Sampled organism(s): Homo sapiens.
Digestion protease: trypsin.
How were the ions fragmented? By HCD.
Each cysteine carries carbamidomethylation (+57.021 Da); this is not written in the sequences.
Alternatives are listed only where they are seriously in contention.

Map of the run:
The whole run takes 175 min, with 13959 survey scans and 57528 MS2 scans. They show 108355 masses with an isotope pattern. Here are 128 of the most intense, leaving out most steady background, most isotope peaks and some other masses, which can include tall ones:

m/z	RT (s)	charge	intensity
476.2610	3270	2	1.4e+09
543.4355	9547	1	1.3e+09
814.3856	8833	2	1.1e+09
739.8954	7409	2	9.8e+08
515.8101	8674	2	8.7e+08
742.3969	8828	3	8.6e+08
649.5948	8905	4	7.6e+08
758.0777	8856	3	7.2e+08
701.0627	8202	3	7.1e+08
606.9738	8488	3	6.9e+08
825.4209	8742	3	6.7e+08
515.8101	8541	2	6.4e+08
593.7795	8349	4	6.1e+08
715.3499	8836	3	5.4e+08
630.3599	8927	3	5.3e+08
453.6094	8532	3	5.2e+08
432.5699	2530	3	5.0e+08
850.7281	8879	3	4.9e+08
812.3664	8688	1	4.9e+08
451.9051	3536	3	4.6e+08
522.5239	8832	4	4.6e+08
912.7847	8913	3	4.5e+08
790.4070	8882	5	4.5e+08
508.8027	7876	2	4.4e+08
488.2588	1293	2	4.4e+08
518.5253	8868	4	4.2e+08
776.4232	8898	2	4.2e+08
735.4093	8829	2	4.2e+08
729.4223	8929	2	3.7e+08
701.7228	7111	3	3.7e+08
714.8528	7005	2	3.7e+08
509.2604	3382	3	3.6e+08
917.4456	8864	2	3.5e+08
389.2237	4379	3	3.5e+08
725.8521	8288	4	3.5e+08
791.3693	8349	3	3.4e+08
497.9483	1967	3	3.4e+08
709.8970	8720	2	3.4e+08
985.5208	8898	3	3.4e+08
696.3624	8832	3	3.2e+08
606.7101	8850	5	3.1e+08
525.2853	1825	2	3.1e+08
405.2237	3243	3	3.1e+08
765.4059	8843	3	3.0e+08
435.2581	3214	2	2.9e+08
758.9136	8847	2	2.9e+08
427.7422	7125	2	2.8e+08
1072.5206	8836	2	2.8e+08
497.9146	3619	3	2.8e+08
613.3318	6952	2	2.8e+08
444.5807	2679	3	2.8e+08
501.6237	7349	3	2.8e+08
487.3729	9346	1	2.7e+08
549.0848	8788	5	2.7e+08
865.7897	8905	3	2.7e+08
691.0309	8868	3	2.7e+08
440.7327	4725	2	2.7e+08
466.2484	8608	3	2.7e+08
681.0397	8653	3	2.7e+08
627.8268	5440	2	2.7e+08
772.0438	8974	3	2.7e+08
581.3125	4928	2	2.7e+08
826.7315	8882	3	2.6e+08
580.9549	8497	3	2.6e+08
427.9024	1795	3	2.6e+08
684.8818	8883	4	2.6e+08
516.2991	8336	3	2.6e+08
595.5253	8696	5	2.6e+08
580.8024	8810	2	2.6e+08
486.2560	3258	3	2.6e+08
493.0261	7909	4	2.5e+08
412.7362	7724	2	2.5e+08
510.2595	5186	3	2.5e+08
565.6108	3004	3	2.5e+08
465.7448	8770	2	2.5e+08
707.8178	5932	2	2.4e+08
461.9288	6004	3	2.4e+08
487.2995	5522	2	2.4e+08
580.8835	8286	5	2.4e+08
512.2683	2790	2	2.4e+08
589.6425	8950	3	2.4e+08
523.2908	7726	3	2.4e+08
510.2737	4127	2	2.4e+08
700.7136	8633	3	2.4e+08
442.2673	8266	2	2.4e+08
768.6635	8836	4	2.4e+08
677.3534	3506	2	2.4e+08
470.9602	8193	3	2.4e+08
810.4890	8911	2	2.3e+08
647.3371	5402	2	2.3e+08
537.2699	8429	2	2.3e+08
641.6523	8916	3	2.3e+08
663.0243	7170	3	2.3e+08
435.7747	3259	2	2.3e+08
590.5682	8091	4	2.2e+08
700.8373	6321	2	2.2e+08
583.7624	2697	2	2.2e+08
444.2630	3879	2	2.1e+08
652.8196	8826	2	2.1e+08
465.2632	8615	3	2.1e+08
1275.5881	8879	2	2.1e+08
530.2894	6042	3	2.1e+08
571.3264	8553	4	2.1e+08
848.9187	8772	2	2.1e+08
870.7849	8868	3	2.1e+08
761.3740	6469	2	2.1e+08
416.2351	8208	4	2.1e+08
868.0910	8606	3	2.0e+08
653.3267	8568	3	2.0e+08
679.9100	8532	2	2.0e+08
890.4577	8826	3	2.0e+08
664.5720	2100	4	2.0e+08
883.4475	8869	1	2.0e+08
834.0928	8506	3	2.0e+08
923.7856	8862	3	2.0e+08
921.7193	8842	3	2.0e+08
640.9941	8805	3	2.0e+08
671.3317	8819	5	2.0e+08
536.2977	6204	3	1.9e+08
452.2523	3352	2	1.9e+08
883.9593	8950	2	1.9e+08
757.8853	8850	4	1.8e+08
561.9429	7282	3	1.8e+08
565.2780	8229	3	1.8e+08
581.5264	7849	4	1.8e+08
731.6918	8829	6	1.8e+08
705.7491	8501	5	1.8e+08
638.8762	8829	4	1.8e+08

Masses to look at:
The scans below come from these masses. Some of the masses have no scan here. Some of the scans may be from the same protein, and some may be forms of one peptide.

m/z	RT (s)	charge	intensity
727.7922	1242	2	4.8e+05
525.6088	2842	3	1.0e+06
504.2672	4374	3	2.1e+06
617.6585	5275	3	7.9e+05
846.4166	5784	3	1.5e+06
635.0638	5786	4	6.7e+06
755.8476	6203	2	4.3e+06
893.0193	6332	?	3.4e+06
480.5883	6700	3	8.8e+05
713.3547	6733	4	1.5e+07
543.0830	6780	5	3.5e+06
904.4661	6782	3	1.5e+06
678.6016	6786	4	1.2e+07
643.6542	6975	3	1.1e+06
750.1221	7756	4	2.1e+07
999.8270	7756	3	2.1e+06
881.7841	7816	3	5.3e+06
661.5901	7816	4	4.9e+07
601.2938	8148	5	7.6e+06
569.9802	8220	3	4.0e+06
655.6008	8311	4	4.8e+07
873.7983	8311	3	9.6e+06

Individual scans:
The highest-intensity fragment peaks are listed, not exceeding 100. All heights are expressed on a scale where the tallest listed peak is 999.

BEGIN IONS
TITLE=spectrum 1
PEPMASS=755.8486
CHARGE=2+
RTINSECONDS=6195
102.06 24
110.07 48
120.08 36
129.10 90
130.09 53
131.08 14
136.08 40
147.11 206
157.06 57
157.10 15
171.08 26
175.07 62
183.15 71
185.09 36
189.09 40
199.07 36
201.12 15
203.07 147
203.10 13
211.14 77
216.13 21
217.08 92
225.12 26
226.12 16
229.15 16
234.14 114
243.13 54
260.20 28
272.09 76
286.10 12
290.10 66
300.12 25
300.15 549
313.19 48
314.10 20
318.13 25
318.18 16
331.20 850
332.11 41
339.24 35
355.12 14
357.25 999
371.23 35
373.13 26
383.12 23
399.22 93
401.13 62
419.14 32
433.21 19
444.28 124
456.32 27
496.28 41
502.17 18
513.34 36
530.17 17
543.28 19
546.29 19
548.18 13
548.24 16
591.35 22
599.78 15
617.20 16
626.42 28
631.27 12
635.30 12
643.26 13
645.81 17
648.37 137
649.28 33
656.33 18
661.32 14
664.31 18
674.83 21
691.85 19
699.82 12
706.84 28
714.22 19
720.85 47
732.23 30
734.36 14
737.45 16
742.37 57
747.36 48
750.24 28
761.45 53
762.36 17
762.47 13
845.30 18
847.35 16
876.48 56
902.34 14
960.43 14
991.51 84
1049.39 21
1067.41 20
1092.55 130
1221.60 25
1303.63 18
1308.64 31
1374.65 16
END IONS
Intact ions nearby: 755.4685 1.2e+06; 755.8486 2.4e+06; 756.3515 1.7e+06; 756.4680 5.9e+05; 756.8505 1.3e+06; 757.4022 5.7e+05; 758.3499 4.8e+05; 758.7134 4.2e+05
Putative IDs:
#1 SDSETDDIGFIPSK: 0.99
Source protein: Disks large homolog 4 (DLG4, P78352)
Interpreted peaks:
147.11	y1
234.14	y2
331.20	y3
444.28	y4
591.35	y5
648.37	y6
761.45	y7
876.48	y8
991.51	y9
1092.55	y10
1221.60	y11
1308.64	y12
203.07	b2
290.10	b3
419.14	b4
750.24	b7
1067.41	b10
129.10	y1-H2O
130.09	y1-NH3
216.13	y2-H2O
313.19	y3-H2O
645.81	y12-H2O++
272.09	b3-H2O
401.13	b4-H2O
617.20	b6-H2O
732.23	b7-H2O
902.34	b9-H2O
175.07	a2
157.10	int PS-CO
183.15	int IP-CO
185.09	int PS
189.09	int SE-CO
199.07	int SE-H2O
211.14	int IP
217.08	int SE
314.10	int DSE-H2O
318.13	int SET
318.18	int IGF
332.11	int DSE
433.21	int DIGF
102.06	immonium E
120.08	immonium F

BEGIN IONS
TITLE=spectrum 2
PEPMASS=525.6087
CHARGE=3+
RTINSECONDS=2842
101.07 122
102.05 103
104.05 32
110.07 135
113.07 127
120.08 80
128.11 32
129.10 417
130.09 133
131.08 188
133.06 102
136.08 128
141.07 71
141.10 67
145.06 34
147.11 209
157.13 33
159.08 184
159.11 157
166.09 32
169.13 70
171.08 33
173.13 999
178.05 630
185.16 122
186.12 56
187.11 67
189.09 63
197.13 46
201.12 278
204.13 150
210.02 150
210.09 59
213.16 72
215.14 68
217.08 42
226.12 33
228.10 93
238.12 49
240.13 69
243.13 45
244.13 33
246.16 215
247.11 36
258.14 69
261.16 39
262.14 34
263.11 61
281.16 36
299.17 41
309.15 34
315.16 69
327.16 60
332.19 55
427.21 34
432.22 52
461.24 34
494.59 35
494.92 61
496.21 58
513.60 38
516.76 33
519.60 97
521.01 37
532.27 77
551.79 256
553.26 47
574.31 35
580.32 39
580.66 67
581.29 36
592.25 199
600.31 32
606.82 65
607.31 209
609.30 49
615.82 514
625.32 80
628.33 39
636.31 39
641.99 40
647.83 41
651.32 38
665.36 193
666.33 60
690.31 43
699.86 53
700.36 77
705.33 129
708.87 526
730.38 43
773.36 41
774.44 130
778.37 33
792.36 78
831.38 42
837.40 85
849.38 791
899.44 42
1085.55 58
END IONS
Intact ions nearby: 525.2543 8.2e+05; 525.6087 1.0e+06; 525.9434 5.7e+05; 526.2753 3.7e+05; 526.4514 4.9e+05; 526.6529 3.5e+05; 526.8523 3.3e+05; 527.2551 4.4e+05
Putative IDs:
#1 GTSVQSVREVAEQGK: 0.99
Source protein: Disks large homolog 4 (DLG4, P78352)
Interpreted peaks:
147.11	y1
204.13	y2
332.19	y3
461.24	y4
532.27	y5
551.79	y10++
615.82	y11++
665.36	y12++
708.87	y13++
159.08	b2
129.10	y1-H2O
130.09	y1-NH3
186.12	y2-H2O
187.11	y2-NH3
315.16	y3-NH3
1085.55	y10-NH3
606.82	y11-H2O++
607.31	y11-NH3++
699.86	y13-H2O++
700.36	y13-NH3++
141.07	b2-H2O
228.10	b3-H2O
327.16	b4-H2O
131.08	a2
519.60	precursor-H2O+++
101.07	immonium Q
102.05	immonium E

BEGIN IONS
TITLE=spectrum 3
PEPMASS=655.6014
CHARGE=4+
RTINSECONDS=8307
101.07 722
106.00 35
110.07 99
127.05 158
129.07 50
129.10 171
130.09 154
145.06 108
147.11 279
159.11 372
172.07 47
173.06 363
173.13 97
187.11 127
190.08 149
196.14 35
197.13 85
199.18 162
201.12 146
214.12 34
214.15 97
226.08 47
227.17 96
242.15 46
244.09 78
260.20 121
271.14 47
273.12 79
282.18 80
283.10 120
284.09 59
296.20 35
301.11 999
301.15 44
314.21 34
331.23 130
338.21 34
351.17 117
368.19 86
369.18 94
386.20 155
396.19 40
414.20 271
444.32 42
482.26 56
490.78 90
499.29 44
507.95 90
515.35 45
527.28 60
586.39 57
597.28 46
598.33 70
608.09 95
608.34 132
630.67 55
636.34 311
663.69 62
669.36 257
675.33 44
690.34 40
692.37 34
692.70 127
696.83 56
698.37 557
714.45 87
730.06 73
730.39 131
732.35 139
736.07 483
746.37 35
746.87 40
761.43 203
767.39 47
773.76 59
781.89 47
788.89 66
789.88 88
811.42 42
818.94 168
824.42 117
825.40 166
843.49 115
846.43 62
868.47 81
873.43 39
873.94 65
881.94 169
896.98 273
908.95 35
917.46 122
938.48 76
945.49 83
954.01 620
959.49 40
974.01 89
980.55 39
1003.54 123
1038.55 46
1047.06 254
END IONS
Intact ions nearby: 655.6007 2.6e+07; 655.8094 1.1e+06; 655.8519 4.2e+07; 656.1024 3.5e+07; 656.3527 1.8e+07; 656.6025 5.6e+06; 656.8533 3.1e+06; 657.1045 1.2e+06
Putative IDs:
#1 GDQILSVNGVDLRNASHEQAAIALK: 0.99
Source protein: Disks large homolog 4 (DLG4, P78352)
Interpreted peaks:
147.11	y1
260.20	y2
331.23	y3
444.32	y4
515.35	y5
586.39	y6
714.45	y7
843.49	y8
980.55	y9
490.78	y9++
761.43	y14++
507.95	y14+++
818.94	y15++
868.47	y16++
896.98	y17++
598.33	y17+++
954.01	y18++
636.34	y18+++
1003.54	y19++
669.36	y19+++
1047.06	y20++
698.37	y20+++
736.07	y21+++
773.76	y22+++
173.06	b2
301.11	b3
414.20	b4
527.28	b5
129.10	y1-H2O
130.09	y1-NH3
314.21	y3-NH3
482.26	y9-NH3++
945.49	y18-NH3++
1038.55	y20-NH3++
283.10	b3-H2O
284.09	b3-NH3
396.19	b4-H2O
597.28	b6-NH3
811.42	b16-H2O++
145.06	a2
273.12	a3
386.20	a4
499.29	a5
159.11	int SV-CO
172.07	int NG
173.13	int LS-CO
187.11	int SV
199.18	int IL-CO
201.12	int LS
214.12	int VN
214.15	int QI-CO
227.17	int IL
242.15	int QI
244.09	int DQ
271.14	int VNG
101.07	immonium Q
110.07	immonium H

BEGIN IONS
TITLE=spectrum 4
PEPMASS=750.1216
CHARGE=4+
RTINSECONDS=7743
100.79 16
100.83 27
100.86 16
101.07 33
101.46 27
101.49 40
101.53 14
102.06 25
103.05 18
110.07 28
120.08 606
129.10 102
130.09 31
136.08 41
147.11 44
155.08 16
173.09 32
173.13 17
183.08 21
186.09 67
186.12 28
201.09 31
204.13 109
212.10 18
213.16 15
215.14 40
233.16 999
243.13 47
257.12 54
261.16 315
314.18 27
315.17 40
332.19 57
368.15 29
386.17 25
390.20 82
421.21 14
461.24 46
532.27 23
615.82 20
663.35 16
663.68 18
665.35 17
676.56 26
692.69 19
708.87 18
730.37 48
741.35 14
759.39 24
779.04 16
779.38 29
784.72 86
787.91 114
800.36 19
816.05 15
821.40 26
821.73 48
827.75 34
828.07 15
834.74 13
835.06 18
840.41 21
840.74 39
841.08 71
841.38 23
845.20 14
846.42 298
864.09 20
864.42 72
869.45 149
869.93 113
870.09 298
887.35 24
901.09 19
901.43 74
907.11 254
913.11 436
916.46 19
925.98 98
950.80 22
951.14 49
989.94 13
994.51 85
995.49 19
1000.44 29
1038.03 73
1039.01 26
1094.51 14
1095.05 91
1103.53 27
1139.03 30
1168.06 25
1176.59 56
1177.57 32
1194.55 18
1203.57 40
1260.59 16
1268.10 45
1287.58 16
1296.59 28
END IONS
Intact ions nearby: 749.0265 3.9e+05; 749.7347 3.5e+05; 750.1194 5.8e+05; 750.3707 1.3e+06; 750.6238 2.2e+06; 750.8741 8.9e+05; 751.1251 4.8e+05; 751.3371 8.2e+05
Against scan 2, this peptide measures about 1422.65 Da heavier. Recurring here: scan 2's y1, y2, y3, y5, y11++, y12++ and y13++.
Putative IDs:
#1 FIEAGQYNSHLYGTSVQSVREVAEQGK: 0.99
Source protein: Disks large homolog 4 (DLG4, P78352)
Interpreted peaks:
147.11	y1
204.13	y2
332.19	y3
532.27	y5
615.82	y11++
665.35	y12++
708.87	y13++
759.39	y14++
787.91	y15++
869.45	y16++
925.98	y17++
994.51	y18++
663.35	y18+++
1038.03	y19++
1095.05	y20++
730.37	y20+++
1176.59	y21++
784.72	y21+++
870.09	y24+++
913.11	y25+++
950.80	y26+++
261.16	b2
390.20	b3
461.24	b4
1260.59	b11
846.42	b23+++
951.14	b26+++
129.10	y1-H2O
130.09	y1-NH3
186.12	y2-H2O
314.18	y3-H2O
315.17	y3-NH3
779.38	y15-NH3++
1168.06	y21-NH3++
233.16	a2
173.09	int EA-CO
183.08	int EA-H2O
186.09	int GQ
201.09	int EA
215.14	int IE-CO
243.13	int IE
257.12	int AGQ
386.17	int EAGQ
101.07	immonium Q
102.06	immonium E
110.07	immonium H
120.08	immonium F
136.08	immonium Y

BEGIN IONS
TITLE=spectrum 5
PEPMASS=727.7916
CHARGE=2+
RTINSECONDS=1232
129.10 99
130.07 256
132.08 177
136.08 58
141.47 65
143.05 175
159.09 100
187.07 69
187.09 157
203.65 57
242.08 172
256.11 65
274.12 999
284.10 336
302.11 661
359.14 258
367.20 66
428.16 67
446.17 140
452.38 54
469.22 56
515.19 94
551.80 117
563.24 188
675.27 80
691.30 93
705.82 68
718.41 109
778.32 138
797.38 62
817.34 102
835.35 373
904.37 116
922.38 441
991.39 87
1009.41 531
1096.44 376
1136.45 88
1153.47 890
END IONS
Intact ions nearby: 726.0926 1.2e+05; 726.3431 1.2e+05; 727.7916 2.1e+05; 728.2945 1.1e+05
Putative IDs:
#1 DWGSSSGSQGREDS: 0.99
Source protein: Disks large homolog 4 (DLG4, P78352)
Interpreted peaks:
563.24	y5
691.30	y6
778.32	y7
835.35	y8
922.38	y9
1009.41	y10
1096.44	y11
1153.47	y12
302.11	b2
359.14	b3
446.17	b4
675.27	b13++
817.34	y8-H2O
904.37	y9-H2O
991.39	y10-H2O
1136.45	y12-NH3
284.10	b2-H2O
428.16	b4-H2O
515.19	b5-H2O
274.12	a2
159.09	immonium W

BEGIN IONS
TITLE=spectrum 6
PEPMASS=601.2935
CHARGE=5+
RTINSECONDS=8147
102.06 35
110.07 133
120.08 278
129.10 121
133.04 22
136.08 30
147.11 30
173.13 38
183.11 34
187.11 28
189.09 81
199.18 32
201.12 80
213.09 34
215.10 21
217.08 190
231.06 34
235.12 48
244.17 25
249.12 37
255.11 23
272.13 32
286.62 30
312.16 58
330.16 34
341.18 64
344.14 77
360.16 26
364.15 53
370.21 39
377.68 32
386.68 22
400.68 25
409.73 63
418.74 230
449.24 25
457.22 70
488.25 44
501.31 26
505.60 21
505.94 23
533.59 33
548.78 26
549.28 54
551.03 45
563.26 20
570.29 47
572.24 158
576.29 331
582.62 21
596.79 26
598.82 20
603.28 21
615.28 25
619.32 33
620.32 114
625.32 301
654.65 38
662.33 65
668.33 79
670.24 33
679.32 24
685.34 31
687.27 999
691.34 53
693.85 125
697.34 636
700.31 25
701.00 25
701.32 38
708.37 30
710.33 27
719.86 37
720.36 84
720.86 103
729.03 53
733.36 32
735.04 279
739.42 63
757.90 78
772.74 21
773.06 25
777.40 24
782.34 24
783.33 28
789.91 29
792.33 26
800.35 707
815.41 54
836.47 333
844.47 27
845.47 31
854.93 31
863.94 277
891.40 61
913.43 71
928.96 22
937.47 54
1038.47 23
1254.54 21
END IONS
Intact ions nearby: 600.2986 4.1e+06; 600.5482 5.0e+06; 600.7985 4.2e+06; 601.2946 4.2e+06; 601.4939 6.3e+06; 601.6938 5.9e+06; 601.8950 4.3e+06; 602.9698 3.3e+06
Putative IDs:
#1 DRANDDLLSEFPDKFGSCVPHTTRPK: 0.99
Source protein: Disks large homolog 4 (DLG4, P78352)
Interpreted peaks:
147.11	y1
244.17	y2
501.31	y4
739.42	y6
370.21	y6++
836.47	y7
418.74	y7++
620.32	y11++
693.85	y12++
757.90	y13++
505.60	y13+++
815.41	y14++
863.94	y15++
576.29	y15+++
937.47	y16++
625.32	y16+++
668.33	y17+++
697.34	y18+++
735.04	y19+++
272.13	b2
457.22	b4
572.24	b5
286.62	b5++
687.27	b6
344.14	b6++
800.35	b7
400.68	b7++
913.43	b8
129.10	y1-H2O
409.73	y7-H2O++
685.34	y12-NH3++
854.93	y15-H2O++
928.96	y16-NH3++
255.11	b2-NH3
670.24	b6-NH3
782.34	b7-H2O
173.13	int LS-CO
183.11	int LS-H2O
189.09	int SE-CO
201.12	int LS
213.09	int PD
217.08	int SE
231.06	int DD
235.12	int PH
312.16	int LSE-H2O
330.16	int LSE
341.18	int PDK
360.16	int FPD
364.15	int SEF
488.25	int FPDK
102.06	immonium E
110.07	immonium H
120.08	immonium F
133.04	immonium C(cam)
505.94	y13+++ isotope

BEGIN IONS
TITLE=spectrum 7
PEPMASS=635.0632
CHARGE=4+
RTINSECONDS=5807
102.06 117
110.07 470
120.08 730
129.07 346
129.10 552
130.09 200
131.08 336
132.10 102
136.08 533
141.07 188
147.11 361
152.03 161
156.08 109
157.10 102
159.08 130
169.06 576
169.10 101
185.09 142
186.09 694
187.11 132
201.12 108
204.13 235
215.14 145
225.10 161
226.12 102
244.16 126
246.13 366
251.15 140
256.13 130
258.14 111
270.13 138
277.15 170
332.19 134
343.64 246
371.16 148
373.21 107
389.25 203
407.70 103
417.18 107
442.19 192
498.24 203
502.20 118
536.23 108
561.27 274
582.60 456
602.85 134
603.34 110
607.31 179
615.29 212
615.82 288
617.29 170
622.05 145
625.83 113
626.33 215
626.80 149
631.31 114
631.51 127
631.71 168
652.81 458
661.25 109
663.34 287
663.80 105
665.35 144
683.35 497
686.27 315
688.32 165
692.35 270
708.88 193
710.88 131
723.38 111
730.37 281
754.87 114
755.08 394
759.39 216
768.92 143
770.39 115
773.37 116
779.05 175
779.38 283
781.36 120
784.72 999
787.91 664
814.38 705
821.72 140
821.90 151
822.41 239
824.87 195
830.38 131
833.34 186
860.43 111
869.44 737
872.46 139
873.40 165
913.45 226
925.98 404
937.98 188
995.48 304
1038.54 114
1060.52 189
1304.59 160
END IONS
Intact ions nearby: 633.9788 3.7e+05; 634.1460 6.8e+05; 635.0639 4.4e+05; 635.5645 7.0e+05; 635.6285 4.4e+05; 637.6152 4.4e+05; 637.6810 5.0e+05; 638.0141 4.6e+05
Compared with scan 4, the neutral mass is about 460.23 Da lighter. Shared peaks include scan 4's y13++, y14++, y15++, y16++, y17++, y18+++, y20+++ and y21+++.
Putative IDs:
#1 GQYNSHLYGTSVQSVREVAEQGK: 0.99
Source protein: Disks large homolog 4 (DLG4, P78352)
Interpreted peaks:
147.11	y1
204.13	y2
332.19	y3
615.82	y11++
665.35	y12++
708.88	y13++
759.39	y14++
787.91	y15++
869.44	y16++
925.98	y17++
663.34	y18+++
692.35	y19+++
730.37	y20+++
784.72	y21+++
186.09	b2
129.10	y1-H2O
130.09	y1-NH3
187.11	y2-NH3
607.31	y11-NH3++
169.06	b2-NH3
502.20	int YNSH
102.06	immonium E
110.07	immonium H
136.08	immonium Y

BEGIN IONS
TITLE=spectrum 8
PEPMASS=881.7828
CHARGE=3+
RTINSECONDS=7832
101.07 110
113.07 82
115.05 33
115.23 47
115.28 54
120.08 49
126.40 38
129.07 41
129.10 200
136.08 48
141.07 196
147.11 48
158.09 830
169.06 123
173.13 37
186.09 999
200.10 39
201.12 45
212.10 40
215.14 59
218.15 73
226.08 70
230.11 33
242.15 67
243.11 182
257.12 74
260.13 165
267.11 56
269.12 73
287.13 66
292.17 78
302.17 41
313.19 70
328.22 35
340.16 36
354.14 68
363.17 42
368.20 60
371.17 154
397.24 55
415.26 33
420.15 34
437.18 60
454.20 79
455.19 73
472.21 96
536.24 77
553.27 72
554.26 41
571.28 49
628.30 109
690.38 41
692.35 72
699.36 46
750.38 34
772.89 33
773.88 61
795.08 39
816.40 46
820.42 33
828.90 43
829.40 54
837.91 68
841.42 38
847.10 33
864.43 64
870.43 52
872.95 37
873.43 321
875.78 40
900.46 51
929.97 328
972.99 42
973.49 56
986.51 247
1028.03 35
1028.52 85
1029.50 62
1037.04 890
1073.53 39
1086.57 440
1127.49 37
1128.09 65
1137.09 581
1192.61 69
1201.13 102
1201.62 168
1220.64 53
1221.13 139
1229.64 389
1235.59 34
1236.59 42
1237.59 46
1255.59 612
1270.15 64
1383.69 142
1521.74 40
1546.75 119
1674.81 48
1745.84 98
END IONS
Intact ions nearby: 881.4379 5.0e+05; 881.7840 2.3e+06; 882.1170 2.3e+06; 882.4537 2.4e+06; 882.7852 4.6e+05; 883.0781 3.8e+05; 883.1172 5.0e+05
Putative IDs:
#1 NAGQTVTIIAQYKPEEYSRFEAK: 0.99
Source protein: Disks large homolog 4 (DLG4, P78352)
Interpreted peaks:
147.11	y1
218.15	y2
900.46	y7
1029.50	y8
1255.59	y10
628.30	y10++
1383.69	y11
692.35	y11++
1546.75	y12
773.88	y12++
1674.81	y13
837.91	y13++
1745.84	y14
873.43	y14++
929.97	y15++
986.51	y16++
1037.04	y17++
1086.57	y18++
1137.09	y19++
1201.13	y20++
1229.64	y21++
186.09	b2
243.11	b3
371.17	b4
472.21	b5
571.28	b6
129.10	y1-H2O
201.12	y2-NH3
1237.59	y10-H2O
828.90	y13-H2O++
829.40	y13-NH3++
864.43	y14-H2O++
1028.03	y17-H2O++
1028.52	y17-NH3++
1128.09	y19-H2O++
1192.61	y20-NH3++
1221.13	y21-NH3++
169.06	b2-NH3
226.08	b3-NH3
354.14	b4-NH3
454.20	b5-H2O
455.19	b5-NH3
553.27	b6-H2O
158.09	a2
875.78	precursor-H2O+++
129.07	int AG
200.10	int AQ
212.10	int QT-H2O
215.14	int TI
230.11	int QT
257.12	int AGQ
269.12	int GQT-H2O
287.13	int GQT
292.17	int YK
302.17	int TVT
313.19	int IAQ
328.22	int TII
363.17	int AQY
415.26	int TVTI
536.24	int EYSR
101.07	immonium Q
120.08	immonium F
136.08	immonium Y
1201.62	y20++ isotope

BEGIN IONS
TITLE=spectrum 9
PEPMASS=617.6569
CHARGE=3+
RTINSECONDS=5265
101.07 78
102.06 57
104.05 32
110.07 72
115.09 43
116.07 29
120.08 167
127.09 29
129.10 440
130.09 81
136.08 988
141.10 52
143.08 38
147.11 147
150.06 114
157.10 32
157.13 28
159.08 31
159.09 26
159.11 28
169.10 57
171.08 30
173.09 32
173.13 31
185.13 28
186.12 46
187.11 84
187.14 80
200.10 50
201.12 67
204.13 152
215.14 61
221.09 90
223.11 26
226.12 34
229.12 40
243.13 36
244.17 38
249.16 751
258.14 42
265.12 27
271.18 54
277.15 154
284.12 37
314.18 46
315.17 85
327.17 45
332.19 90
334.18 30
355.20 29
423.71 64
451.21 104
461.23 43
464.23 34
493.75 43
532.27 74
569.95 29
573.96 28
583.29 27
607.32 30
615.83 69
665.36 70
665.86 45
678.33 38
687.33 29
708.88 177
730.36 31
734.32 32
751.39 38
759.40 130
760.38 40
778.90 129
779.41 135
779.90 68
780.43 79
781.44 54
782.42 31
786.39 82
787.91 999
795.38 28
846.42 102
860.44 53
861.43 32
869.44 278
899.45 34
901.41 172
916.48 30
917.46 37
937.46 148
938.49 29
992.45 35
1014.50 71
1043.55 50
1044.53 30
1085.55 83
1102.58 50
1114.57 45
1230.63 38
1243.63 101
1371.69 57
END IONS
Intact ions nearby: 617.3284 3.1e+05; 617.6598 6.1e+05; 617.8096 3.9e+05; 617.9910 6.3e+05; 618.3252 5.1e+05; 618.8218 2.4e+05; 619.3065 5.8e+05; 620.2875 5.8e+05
Against scan 2, the neutral mass is about 276.14 Da heavier. Shared peaks include scan 2's y1, y2, y3, y4, y5, y11++, y12++ and y13++.
Putative IDs:
#1 LYGTSVQSVREVAEQGK: 0.99
Source protein: Disks large homolog 4 (DLG4, P78352)
Interpreted peaks:
147.11	y1
204.13	y2
332.19	y3
461.23	y4
532.27	y5
760.38	y7
916.48	y8
1102.58	y10
615.83	y11++
665.36	y12++
708.88	y13++
759.40	y14++
787.91	y15++
869.44	y16++
277.15	b2
334.18	b3
129.10	y1-H2O
130.09	y1-NH3
186.12	y2-H2O
187.11	y2-NH3
314.18	y3-H2O
315.17	y3-NH3
899.45	y8-NH3
1085.55	y10-NH3
607.32	y11-NH3++
778.90	y15-H2O++
860.44	y16-H2O++
751.39	b14-H2O++
249.16	a2
159.08	int GT
201.12	int EV-CO
229.12	int EV
101.07	immonium Q
102.06	immonium E
136.08	immonium Y
779.41	y15-H2O++ isotope

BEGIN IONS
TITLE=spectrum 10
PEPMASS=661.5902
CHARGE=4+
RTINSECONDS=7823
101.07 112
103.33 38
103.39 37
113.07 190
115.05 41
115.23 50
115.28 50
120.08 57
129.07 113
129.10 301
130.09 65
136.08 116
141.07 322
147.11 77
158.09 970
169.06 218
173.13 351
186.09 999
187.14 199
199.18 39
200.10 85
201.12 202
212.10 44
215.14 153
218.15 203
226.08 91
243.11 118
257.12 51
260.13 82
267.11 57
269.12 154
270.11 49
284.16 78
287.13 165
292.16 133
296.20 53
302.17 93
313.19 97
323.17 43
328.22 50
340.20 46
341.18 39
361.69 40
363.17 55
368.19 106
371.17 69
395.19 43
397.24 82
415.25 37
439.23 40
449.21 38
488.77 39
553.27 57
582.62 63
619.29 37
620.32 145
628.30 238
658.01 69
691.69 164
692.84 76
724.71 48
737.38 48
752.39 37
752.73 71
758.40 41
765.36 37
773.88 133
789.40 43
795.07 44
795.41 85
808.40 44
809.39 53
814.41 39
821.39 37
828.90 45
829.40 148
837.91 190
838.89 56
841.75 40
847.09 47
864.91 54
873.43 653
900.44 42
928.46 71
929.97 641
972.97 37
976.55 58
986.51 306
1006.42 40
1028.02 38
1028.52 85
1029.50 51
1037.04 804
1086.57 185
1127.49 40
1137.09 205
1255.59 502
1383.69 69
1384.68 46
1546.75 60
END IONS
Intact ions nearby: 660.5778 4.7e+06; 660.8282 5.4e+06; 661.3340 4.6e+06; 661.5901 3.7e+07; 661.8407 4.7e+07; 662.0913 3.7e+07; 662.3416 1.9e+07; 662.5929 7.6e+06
Same neutral mass as scan 8, in a different charge state and at about the same time. Shared peaks include that scan's y12++, y13++, y14++, y15++, y16++, y17++, y18++ and y19++.
Putative IDs:
#1 NAGQTVTIIAQYKPEEYSRFEAK: 0.99
Source protein: Disks large homolog 4 (DLG4, P78352)
Interpreted peaks:
147.11	y1
218.15	y2
1029.50	y8
1255.59	y10
628.30	y10++
1383.69	y11
1546.75	y12
773.88	y12++
837.91	y13++
873.43	y14++
582.62	y14+++
929.97	y15++
620.32	y15+++
986.51	y16++
658.01	y16+++
1037.04	y17++
691.69	y17+++
1086.57	y18++
724.71	y18+++
1137.09	y19++
758.40	y19+++
186.09	b2
243.11	b3
371.17	b4
129.10	y1-H2O
130.09	y1-NH3
201.12	y2-NH3
765.36	y12-NH3++
828.90	y13-H2O++
829.40	y13-NH3++
864.91	y14-NH3++
1028.52	y17-NH3++
169.06	b2-NH3
226.08	b3-NH3
553.27	b6-H2O
158.09	a2
129.07	int AG
187.14	int TI-CO
200.10	int AQ
215.14	int TI
257.12	int AGQ
269.12	int GQT-H2O
284.16	int TVT-H2O
287.13	int GQT
292.16	int YK
302.17	int TVT
313.19	int IAQ
328.22	int TII
363.17	int AQY
415.25	int TVTI
101.07	immonium Q
120.08	immonium F
136.08	immonium Y

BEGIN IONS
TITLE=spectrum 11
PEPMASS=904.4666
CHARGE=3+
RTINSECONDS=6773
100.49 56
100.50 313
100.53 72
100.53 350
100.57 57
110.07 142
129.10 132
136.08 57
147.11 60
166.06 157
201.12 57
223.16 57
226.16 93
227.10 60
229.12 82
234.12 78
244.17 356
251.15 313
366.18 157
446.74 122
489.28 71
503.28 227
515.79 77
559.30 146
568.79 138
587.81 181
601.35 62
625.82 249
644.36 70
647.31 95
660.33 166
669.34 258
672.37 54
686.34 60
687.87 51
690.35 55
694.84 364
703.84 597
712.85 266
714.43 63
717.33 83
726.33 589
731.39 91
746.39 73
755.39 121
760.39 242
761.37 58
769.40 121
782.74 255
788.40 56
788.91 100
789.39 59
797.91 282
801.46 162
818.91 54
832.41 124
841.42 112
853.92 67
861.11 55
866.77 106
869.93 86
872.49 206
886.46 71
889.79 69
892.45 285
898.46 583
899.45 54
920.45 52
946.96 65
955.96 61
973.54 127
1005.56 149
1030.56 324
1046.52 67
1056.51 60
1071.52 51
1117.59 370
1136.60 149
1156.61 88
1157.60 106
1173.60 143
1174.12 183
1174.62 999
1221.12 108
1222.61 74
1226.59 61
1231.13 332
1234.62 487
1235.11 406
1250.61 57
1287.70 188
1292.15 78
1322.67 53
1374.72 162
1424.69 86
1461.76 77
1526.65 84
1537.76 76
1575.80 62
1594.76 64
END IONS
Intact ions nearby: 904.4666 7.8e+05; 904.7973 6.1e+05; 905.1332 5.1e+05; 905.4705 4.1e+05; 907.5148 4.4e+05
Putative IDs:
#1 IHDLREQLMNSSLGSGTASLRSNPK: 0.99
Source protein: Disks large homolog 4 (DLG4, P78352)
Interpreted peaks:
147.11	y1
244.17	y2
601.35	y5
714.43	y6
801.46	y7
872.49	y8
973.54	y9
1030.56	y10
515.79	y10++
1117.59	y11
559.30	y11++
1174.62	y12
587.81	y12++
1287.70	y13
644.36	y13++
1374.72	y14
687.87	y14++
1461.76	y15
731.39	y15++
1575.80	y16
788.40	y16++
853.92	y17++
1173.60	y22++
782.74	y22+++
1231.13	y23++
866.77	y24+++
251.15	b2
366.18	b3
892.45	b7
446.74	b7++
1005.56	b8
503.28	b8++
1136.60	b9
568.79	b9++
1250.61	b10
625.82	b10++
669.34	b11++
1424.69	b12
712.85	b12++
1537.76	b13
769.40	b13++
797.91	b14++
841.42	b15++
869.93	b16++
920.45	b17++
955.96	b18++
1234.62	b23++
129.10	y1-H2O
226.16	y2-H2O
1156.61	y12-H2O
1157.60	y12-NH3
1222.61	y23-NH3++
746.39	b6-H2O
660.33	b11-H2O++
703.84	b12-H2O++
760.39	b13-H2O++
788.91	b14-H2O++
789.39	b14-NH3++
832.41	b15-H2O++
946.96	b18-H2O++
223.16	a2
898.46	precursor-H2O+++
201.12	int SL
229.12	int DL
110.07	immonium H

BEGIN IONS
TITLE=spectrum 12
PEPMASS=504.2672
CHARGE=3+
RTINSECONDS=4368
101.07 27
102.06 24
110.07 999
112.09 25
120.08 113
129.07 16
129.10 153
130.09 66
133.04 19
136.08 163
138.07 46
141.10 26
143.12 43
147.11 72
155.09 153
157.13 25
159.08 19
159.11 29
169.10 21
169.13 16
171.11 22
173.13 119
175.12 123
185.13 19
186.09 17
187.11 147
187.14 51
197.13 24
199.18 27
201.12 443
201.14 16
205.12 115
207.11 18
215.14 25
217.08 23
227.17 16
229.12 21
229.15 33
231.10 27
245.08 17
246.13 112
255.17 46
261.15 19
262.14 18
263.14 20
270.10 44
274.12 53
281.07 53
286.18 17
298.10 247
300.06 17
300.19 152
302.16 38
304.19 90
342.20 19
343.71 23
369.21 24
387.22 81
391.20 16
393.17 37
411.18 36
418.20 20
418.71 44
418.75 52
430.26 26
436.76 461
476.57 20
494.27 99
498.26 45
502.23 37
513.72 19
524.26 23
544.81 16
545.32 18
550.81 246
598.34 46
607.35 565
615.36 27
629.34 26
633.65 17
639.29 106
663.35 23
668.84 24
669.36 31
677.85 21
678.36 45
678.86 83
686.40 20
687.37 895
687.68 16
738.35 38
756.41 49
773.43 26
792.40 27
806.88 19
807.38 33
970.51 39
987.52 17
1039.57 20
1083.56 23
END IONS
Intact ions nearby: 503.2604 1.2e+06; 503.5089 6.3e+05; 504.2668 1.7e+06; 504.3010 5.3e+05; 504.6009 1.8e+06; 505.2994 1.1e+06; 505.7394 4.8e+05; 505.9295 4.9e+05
Putative IDs:
#1 HCILDVSANAVRR: 0.99
Source protein: Disks large homolog 4 (DLG4, P78352)
Interpreted peaks:
175.12	y1
615.36	y5
686.40	y6
343.71	y6++
773.43	y7
387.22	y7++
436.76	y8++
987.52	y9
494.27	y9++
550.81	y10++
607.35	y11++
687.37	y12++
298.10	b2
411.18	b3
524.26	b4
639.29	b5
738.35	b6
668.84	b12++
598.34	y5-NH3
756.41	y7-NH3
970.51	y9-NH3
678.36	y12-H2O++
678.86	y12-NH3++
393.17	b3-H2O
807.38	b7-H2O
270.10	a2
498.26	precursor-H2O+++
143.12	int AV-CO
159.08	int SA
159.11	int VS-CO
169.10	int VS-H2O
171.11	int AV
186.09	int AN
187.11	int VS
199.18	int IL-CO
201.12	int LD-CO
227.17	int IL
229.12	int LD
246.13	int CI-CO
274.12	int CI
342.20	int ILD
110.07	immonium H
112.09	immonium R-NH3
133.04	immonium C(cam)

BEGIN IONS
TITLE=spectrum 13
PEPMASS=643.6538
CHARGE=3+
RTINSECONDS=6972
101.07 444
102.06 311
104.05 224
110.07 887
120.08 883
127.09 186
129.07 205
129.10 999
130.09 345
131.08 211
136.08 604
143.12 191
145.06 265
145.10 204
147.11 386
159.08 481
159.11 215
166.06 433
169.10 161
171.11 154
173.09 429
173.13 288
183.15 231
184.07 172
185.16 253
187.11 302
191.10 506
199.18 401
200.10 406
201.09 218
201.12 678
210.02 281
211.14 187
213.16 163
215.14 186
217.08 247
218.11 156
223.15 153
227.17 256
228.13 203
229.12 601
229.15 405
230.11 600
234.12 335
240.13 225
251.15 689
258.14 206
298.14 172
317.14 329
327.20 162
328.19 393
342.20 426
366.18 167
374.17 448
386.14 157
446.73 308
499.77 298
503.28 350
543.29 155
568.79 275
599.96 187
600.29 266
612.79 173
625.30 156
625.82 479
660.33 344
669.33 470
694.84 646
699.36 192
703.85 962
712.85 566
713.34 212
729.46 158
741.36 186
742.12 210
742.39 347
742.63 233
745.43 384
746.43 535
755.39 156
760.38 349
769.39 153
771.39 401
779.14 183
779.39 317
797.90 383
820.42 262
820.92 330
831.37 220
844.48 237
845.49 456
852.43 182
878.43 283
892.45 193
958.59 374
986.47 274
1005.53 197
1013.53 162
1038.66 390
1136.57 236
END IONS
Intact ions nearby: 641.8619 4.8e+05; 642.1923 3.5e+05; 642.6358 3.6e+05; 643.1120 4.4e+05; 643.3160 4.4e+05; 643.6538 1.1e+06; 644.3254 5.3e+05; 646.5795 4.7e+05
Compared with scan 11, this peptide measures about 782.44 Da lighter. Shared peaks include that scan's b8++, b9, b9++, b10++, b11++, b12++, b13++ and b14++. Shifted by that mass: scan 11's y9 to 191.10 (y2 here).
Putative IDs:
#1 IHDLREQLMNSSLGSGTA: 0.99
Source protein: Disks large homolog 4 (DLG4, P78352)
Interpreted peaks:
191.10	y2
251.15	b2
366.18	b3
240.13	b4++
892.45	b7
446.73	b7++
1005.53	b8
503.28	b8++
1136.57	b9
568.79	b9++
625.82	b10++
669.33	b11++
712.85	b12++
769.39	b13++
797.90	b14++
173.09	y2-H2O
230.11	y3-H2O
317.14	y4-H2O
374.17	y5-H2O
660.33	b11-H2O++
703.85	b12-H2O++
760.38	b13-H2O++
223.15	a2
258.14	int SLG
101.07	immonium Q
102.06	immonium E
104.05	immonium M
110.07	immonium H

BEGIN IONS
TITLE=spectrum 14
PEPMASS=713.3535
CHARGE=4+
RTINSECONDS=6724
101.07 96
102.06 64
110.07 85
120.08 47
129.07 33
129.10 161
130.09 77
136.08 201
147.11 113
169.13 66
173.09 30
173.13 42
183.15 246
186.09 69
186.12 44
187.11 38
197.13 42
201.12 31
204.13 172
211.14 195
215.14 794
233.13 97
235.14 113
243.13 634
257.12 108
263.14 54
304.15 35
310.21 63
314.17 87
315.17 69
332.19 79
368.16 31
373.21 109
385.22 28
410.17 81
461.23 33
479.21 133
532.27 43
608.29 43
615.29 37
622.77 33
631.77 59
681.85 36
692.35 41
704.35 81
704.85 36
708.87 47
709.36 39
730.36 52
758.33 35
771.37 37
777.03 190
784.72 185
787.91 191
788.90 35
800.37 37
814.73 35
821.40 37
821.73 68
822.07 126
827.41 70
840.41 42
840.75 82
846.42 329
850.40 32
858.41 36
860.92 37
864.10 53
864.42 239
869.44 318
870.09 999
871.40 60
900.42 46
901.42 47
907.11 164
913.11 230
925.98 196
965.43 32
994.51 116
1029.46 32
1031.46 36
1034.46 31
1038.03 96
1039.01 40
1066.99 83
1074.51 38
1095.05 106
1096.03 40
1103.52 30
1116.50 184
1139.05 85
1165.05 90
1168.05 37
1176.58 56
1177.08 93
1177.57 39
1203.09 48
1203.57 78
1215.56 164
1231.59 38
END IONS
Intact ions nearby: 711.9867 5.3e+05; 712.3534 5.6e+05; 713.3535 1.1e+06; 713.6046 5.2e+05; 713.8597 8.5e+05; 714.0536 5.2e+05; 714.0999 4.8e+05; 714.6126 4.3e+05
Against scan 4, this peptide measures about 147.07 Da lighter. Shared peaks include scan 4's y18++, y19++, y20++, y20+++, y21++, y21+++, y24+++ and y25+++. Moved by the same mass: that scan's b3 to 243.13 (b2 here).
Putative IDs:
#1 IEAGQYNSHLYGTSVQSVREVAEQGK: 0.99
Source protein: Disks large homolog 4 (DLG4, P78352)
Interpreted peaks:
147.11	y1
204.13	y2
332.19	y3
461.23	y4
532.27	y5
708.87	y13++
787.91	y15++
869.44	y16++
925.98	y17++
994.51	y18++
1038.03	y19++
692.35	y19+++
1095.05	y20++
730.36	y20+++
1176.58	y21++
784.72	y21+++
827.41	y22+++
846.42	y23+++
870.09	y24+++
913.11	y25+++
243.13	b2
314.17	b3
840.41	b23+++
129.10	y1-H2O
130.09	y1-NH3
186.12	y2-H2O
187.11	y2-NH3
315.17	y3-NH3
860.92	y16-NH3++
1231.59	y22-H2O++
215.14	a2
129.07	int AG
186.09	int GQ
257.12	int AGQ
385.22	int VRE
101.07	immonium Q
102.06	immonium E
110.07	immonium H
136.08	immonium Y
840.75	b23+++ isotope
1177.08	y21++ isotope

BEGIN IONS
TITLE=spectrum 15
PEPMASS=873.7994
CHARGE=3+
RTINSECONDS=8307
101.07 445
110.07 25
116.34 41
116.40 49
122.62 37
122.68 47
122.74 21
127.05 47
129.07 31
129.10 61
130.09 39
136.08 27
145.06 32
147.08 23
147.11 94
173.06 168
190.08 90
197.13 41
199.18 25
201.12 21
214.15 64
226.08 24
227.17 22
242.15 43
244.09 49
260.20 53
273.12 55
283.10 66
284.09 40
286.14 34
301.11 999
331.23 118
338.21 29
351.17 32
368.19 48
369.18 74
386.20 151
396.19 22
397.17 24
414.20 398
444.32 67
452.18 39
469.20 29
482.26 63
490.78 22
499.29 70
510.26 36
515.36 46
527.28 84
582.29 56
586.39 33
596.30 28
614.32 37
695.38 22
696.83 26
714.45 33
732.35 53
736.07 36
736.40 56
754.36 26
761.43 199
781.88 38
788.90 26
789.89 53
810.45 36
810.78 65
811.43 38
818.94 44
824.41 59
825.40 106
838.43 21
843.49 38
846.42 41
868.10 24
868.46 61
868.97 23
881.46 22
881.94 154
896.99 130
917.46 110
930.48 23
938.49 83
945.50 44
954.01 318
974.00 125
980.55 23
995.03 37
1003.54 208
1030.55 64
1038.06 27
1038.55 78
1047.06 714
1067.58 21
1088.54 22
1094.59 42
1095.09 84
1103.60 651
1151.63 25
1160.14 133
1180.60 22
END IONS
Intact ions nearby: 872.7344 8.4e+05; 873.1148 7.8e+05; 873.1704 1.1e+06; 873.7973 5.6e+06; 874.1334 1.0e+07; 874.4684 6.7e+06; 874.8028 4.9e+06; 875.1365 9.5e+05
Same neutral mass as scan 3, in a different charge state and at about the same time. The peaks in common include scan 3's y9, y9++, y14++, y15++, y17++, y18++, y19++ and y20++.
Putative IDs:
#1 GDQILSVNGVDLRNASHEQAAIALK: 0.99
Source protein: Disks large homolog 4 (DLG4, P78352)
Interpreted peaks:
147.11	y1
260.20	y2
331.23	y3
444.32	y4
515.36	y5
586.39	y6
714.45	y7
843.49	y8
980.55	y9
490.78	y9++
1067.58	y10
761.43	y14++
818.94	y15++
896.99	y17++
954.01	y18++
1003.54	y19++
1047.06	y20++
1103.60	y21++
1160.14	y22++
173.06	b2
301.11	b3
414.20	b4
527.28	b5
614.32	b6
1088.54	b21++
1180.60	b23++
129.10	y1-H2O
130.09	y1-NH3
945.50	y18-NH3++
995.03	y19-NH3++
1038.06	y20-H2O++
1038.55	y20-NH3++
1094.59	y21-H2O++
1095.09	y21-NH3++
1151.63	y22-NH3++
283.10	b3-H2O
284.09	b3-NH3
396.19	b4-H2O
397.17	b4-NH3
510.26	b5-NH3
596.30	b6-H2O
695.38	b7-H2O
145.06	a2
273.12	a3
386.20	a4
499.29	a5
199.18	int IL-CO
201.12	int LS
214.15	int QI-CO
227.17	int IL
242.15	int QI
244.09	int DQ
101.07	immonium Q
110.07	immonium H

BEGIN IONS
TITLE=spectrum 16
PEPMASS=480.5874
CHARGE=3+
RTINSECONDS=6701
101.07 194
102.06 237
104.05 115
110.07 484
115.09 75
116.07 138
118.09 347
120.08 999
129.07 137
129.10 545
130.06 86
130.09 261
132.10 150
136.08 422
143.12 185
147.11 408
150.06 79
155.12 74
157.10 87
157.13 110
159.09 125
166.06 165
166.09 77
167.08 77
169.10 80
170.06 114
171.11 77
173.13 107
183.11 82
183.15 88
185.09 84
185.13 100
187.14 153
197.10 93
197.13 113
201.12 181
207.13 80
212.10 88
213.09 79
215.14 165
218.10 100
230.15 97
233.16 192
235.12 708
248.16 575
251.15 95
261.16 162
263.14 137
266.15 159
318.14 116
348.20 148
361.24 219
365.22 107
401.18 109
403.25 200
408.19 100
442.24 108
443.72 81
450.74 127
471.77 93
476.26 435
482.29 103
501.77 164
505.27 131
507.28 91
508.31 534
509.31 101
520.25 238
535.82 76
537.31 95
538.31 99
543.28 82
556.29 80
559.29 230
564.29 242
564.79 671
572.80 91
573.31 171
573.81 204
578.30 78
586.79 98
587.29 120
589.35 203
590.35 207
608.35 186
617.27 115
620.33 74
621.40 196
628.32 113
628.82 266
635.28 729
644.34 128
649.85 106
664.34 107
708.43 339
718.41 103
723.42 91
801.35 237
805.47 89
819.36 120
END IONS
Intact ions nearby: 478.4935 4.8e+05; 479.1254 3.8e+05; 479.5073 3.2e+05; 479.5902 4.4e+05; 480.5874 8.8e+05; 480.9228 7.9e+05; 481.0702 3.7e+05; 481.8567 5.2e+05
Putative IDs:
#1 PHIGDDPSIFITK: 0.99
Source protein: Disks large homolog 4 (DLG4, P78352)
Interpreted peaks:
147.11	y1
248.16	y2
361.24	y3
508.31	y4
621.40	y5
708.43	y6
403.25	y7++
235.12	b2
348.20	b3
520.25	b5
635.28	b6
318.14	b6++
819.36	b8
129.10	y1-H2O
130.09	y1-NH3
230.15	y2-H2O
116.07	y2-NH3++
617.27	b6-H2O
801.35	b8-H2O
401.18	b8-H2O++
207.13	a2
110.07	immonium H
120.08	immonium F

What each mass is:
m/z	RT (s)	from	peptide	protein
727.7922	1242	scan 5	DWGSSSGSQGREDS	DLG4
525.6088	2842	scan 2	GTSVQSVREVAEQGK	DLG4
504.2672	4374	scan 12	HCILDVSANAVRR	DLG4
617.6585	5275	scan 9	LYGTSVQSVREVAEQGK	DLG4
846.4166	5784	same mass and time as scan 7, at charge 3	GQYNSHLYGTSVQSVREVAEQGK	DLG4
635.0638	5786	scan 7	GQYNSHLYGTSVQSVREVAEQGK	DLG4
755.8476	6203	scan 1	SDSETDDIGFIPSK	DLG4
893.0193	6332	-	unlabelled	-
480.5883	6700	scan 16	PHIGDDPSIFITK	DLG4
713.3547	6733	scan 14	IEAGQYNSHLYGTSVQSVREVAEQGK	DLG4
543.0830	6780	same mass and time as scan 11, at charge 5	IHDLREQLMNSSLGSGTASLRSNPK	DLG4
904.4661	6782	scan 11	IHDLREQLMNSSLGSGTASLRSNPK	DLG4
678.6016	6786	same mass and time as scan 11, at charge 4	IHDLREQLMNSSLGSGTASLRSNPK	DLG4
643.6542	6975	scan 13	IHDLREQLMNSSLGSGTA	DLG4
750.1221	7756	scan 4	FIEAGQYNSHLYGTSVQSVREVAEQGK	DLG4
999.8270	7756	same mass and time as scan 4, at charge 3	FIEAGQYNSHLYGTSVQSVREVAEQGK	DLG4
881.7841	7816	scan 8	NAGQTVTIIAQYKPEEYSRFEAK	DLG4
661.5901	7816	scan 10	NAGQTVTIIAQYKPEEYSRFEAK	DLG4
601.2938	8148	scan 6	DRANDDLLSEFPDKFGSCVPHTTRPK	DLG4
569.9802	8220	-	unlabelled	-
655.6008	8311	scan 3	GDQILSVNGVDLRNASHEQAAIALK	DLG4
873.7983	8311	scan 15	GDQILSVNGVDLRNASHEQAAIALK	DLG4

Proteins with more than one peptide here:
- Scans 1, 2, 3, 4, 5, 6, 7, 8, 9, 10, 11, 12, 13, 14, 15 and 16: 14 peptides of Disks large homolog 4 (DLG4, P78352). These scans cover residues 86-98, 356-428, 478-491, 506-519, 545-570 and 598-637 of its 724 residues.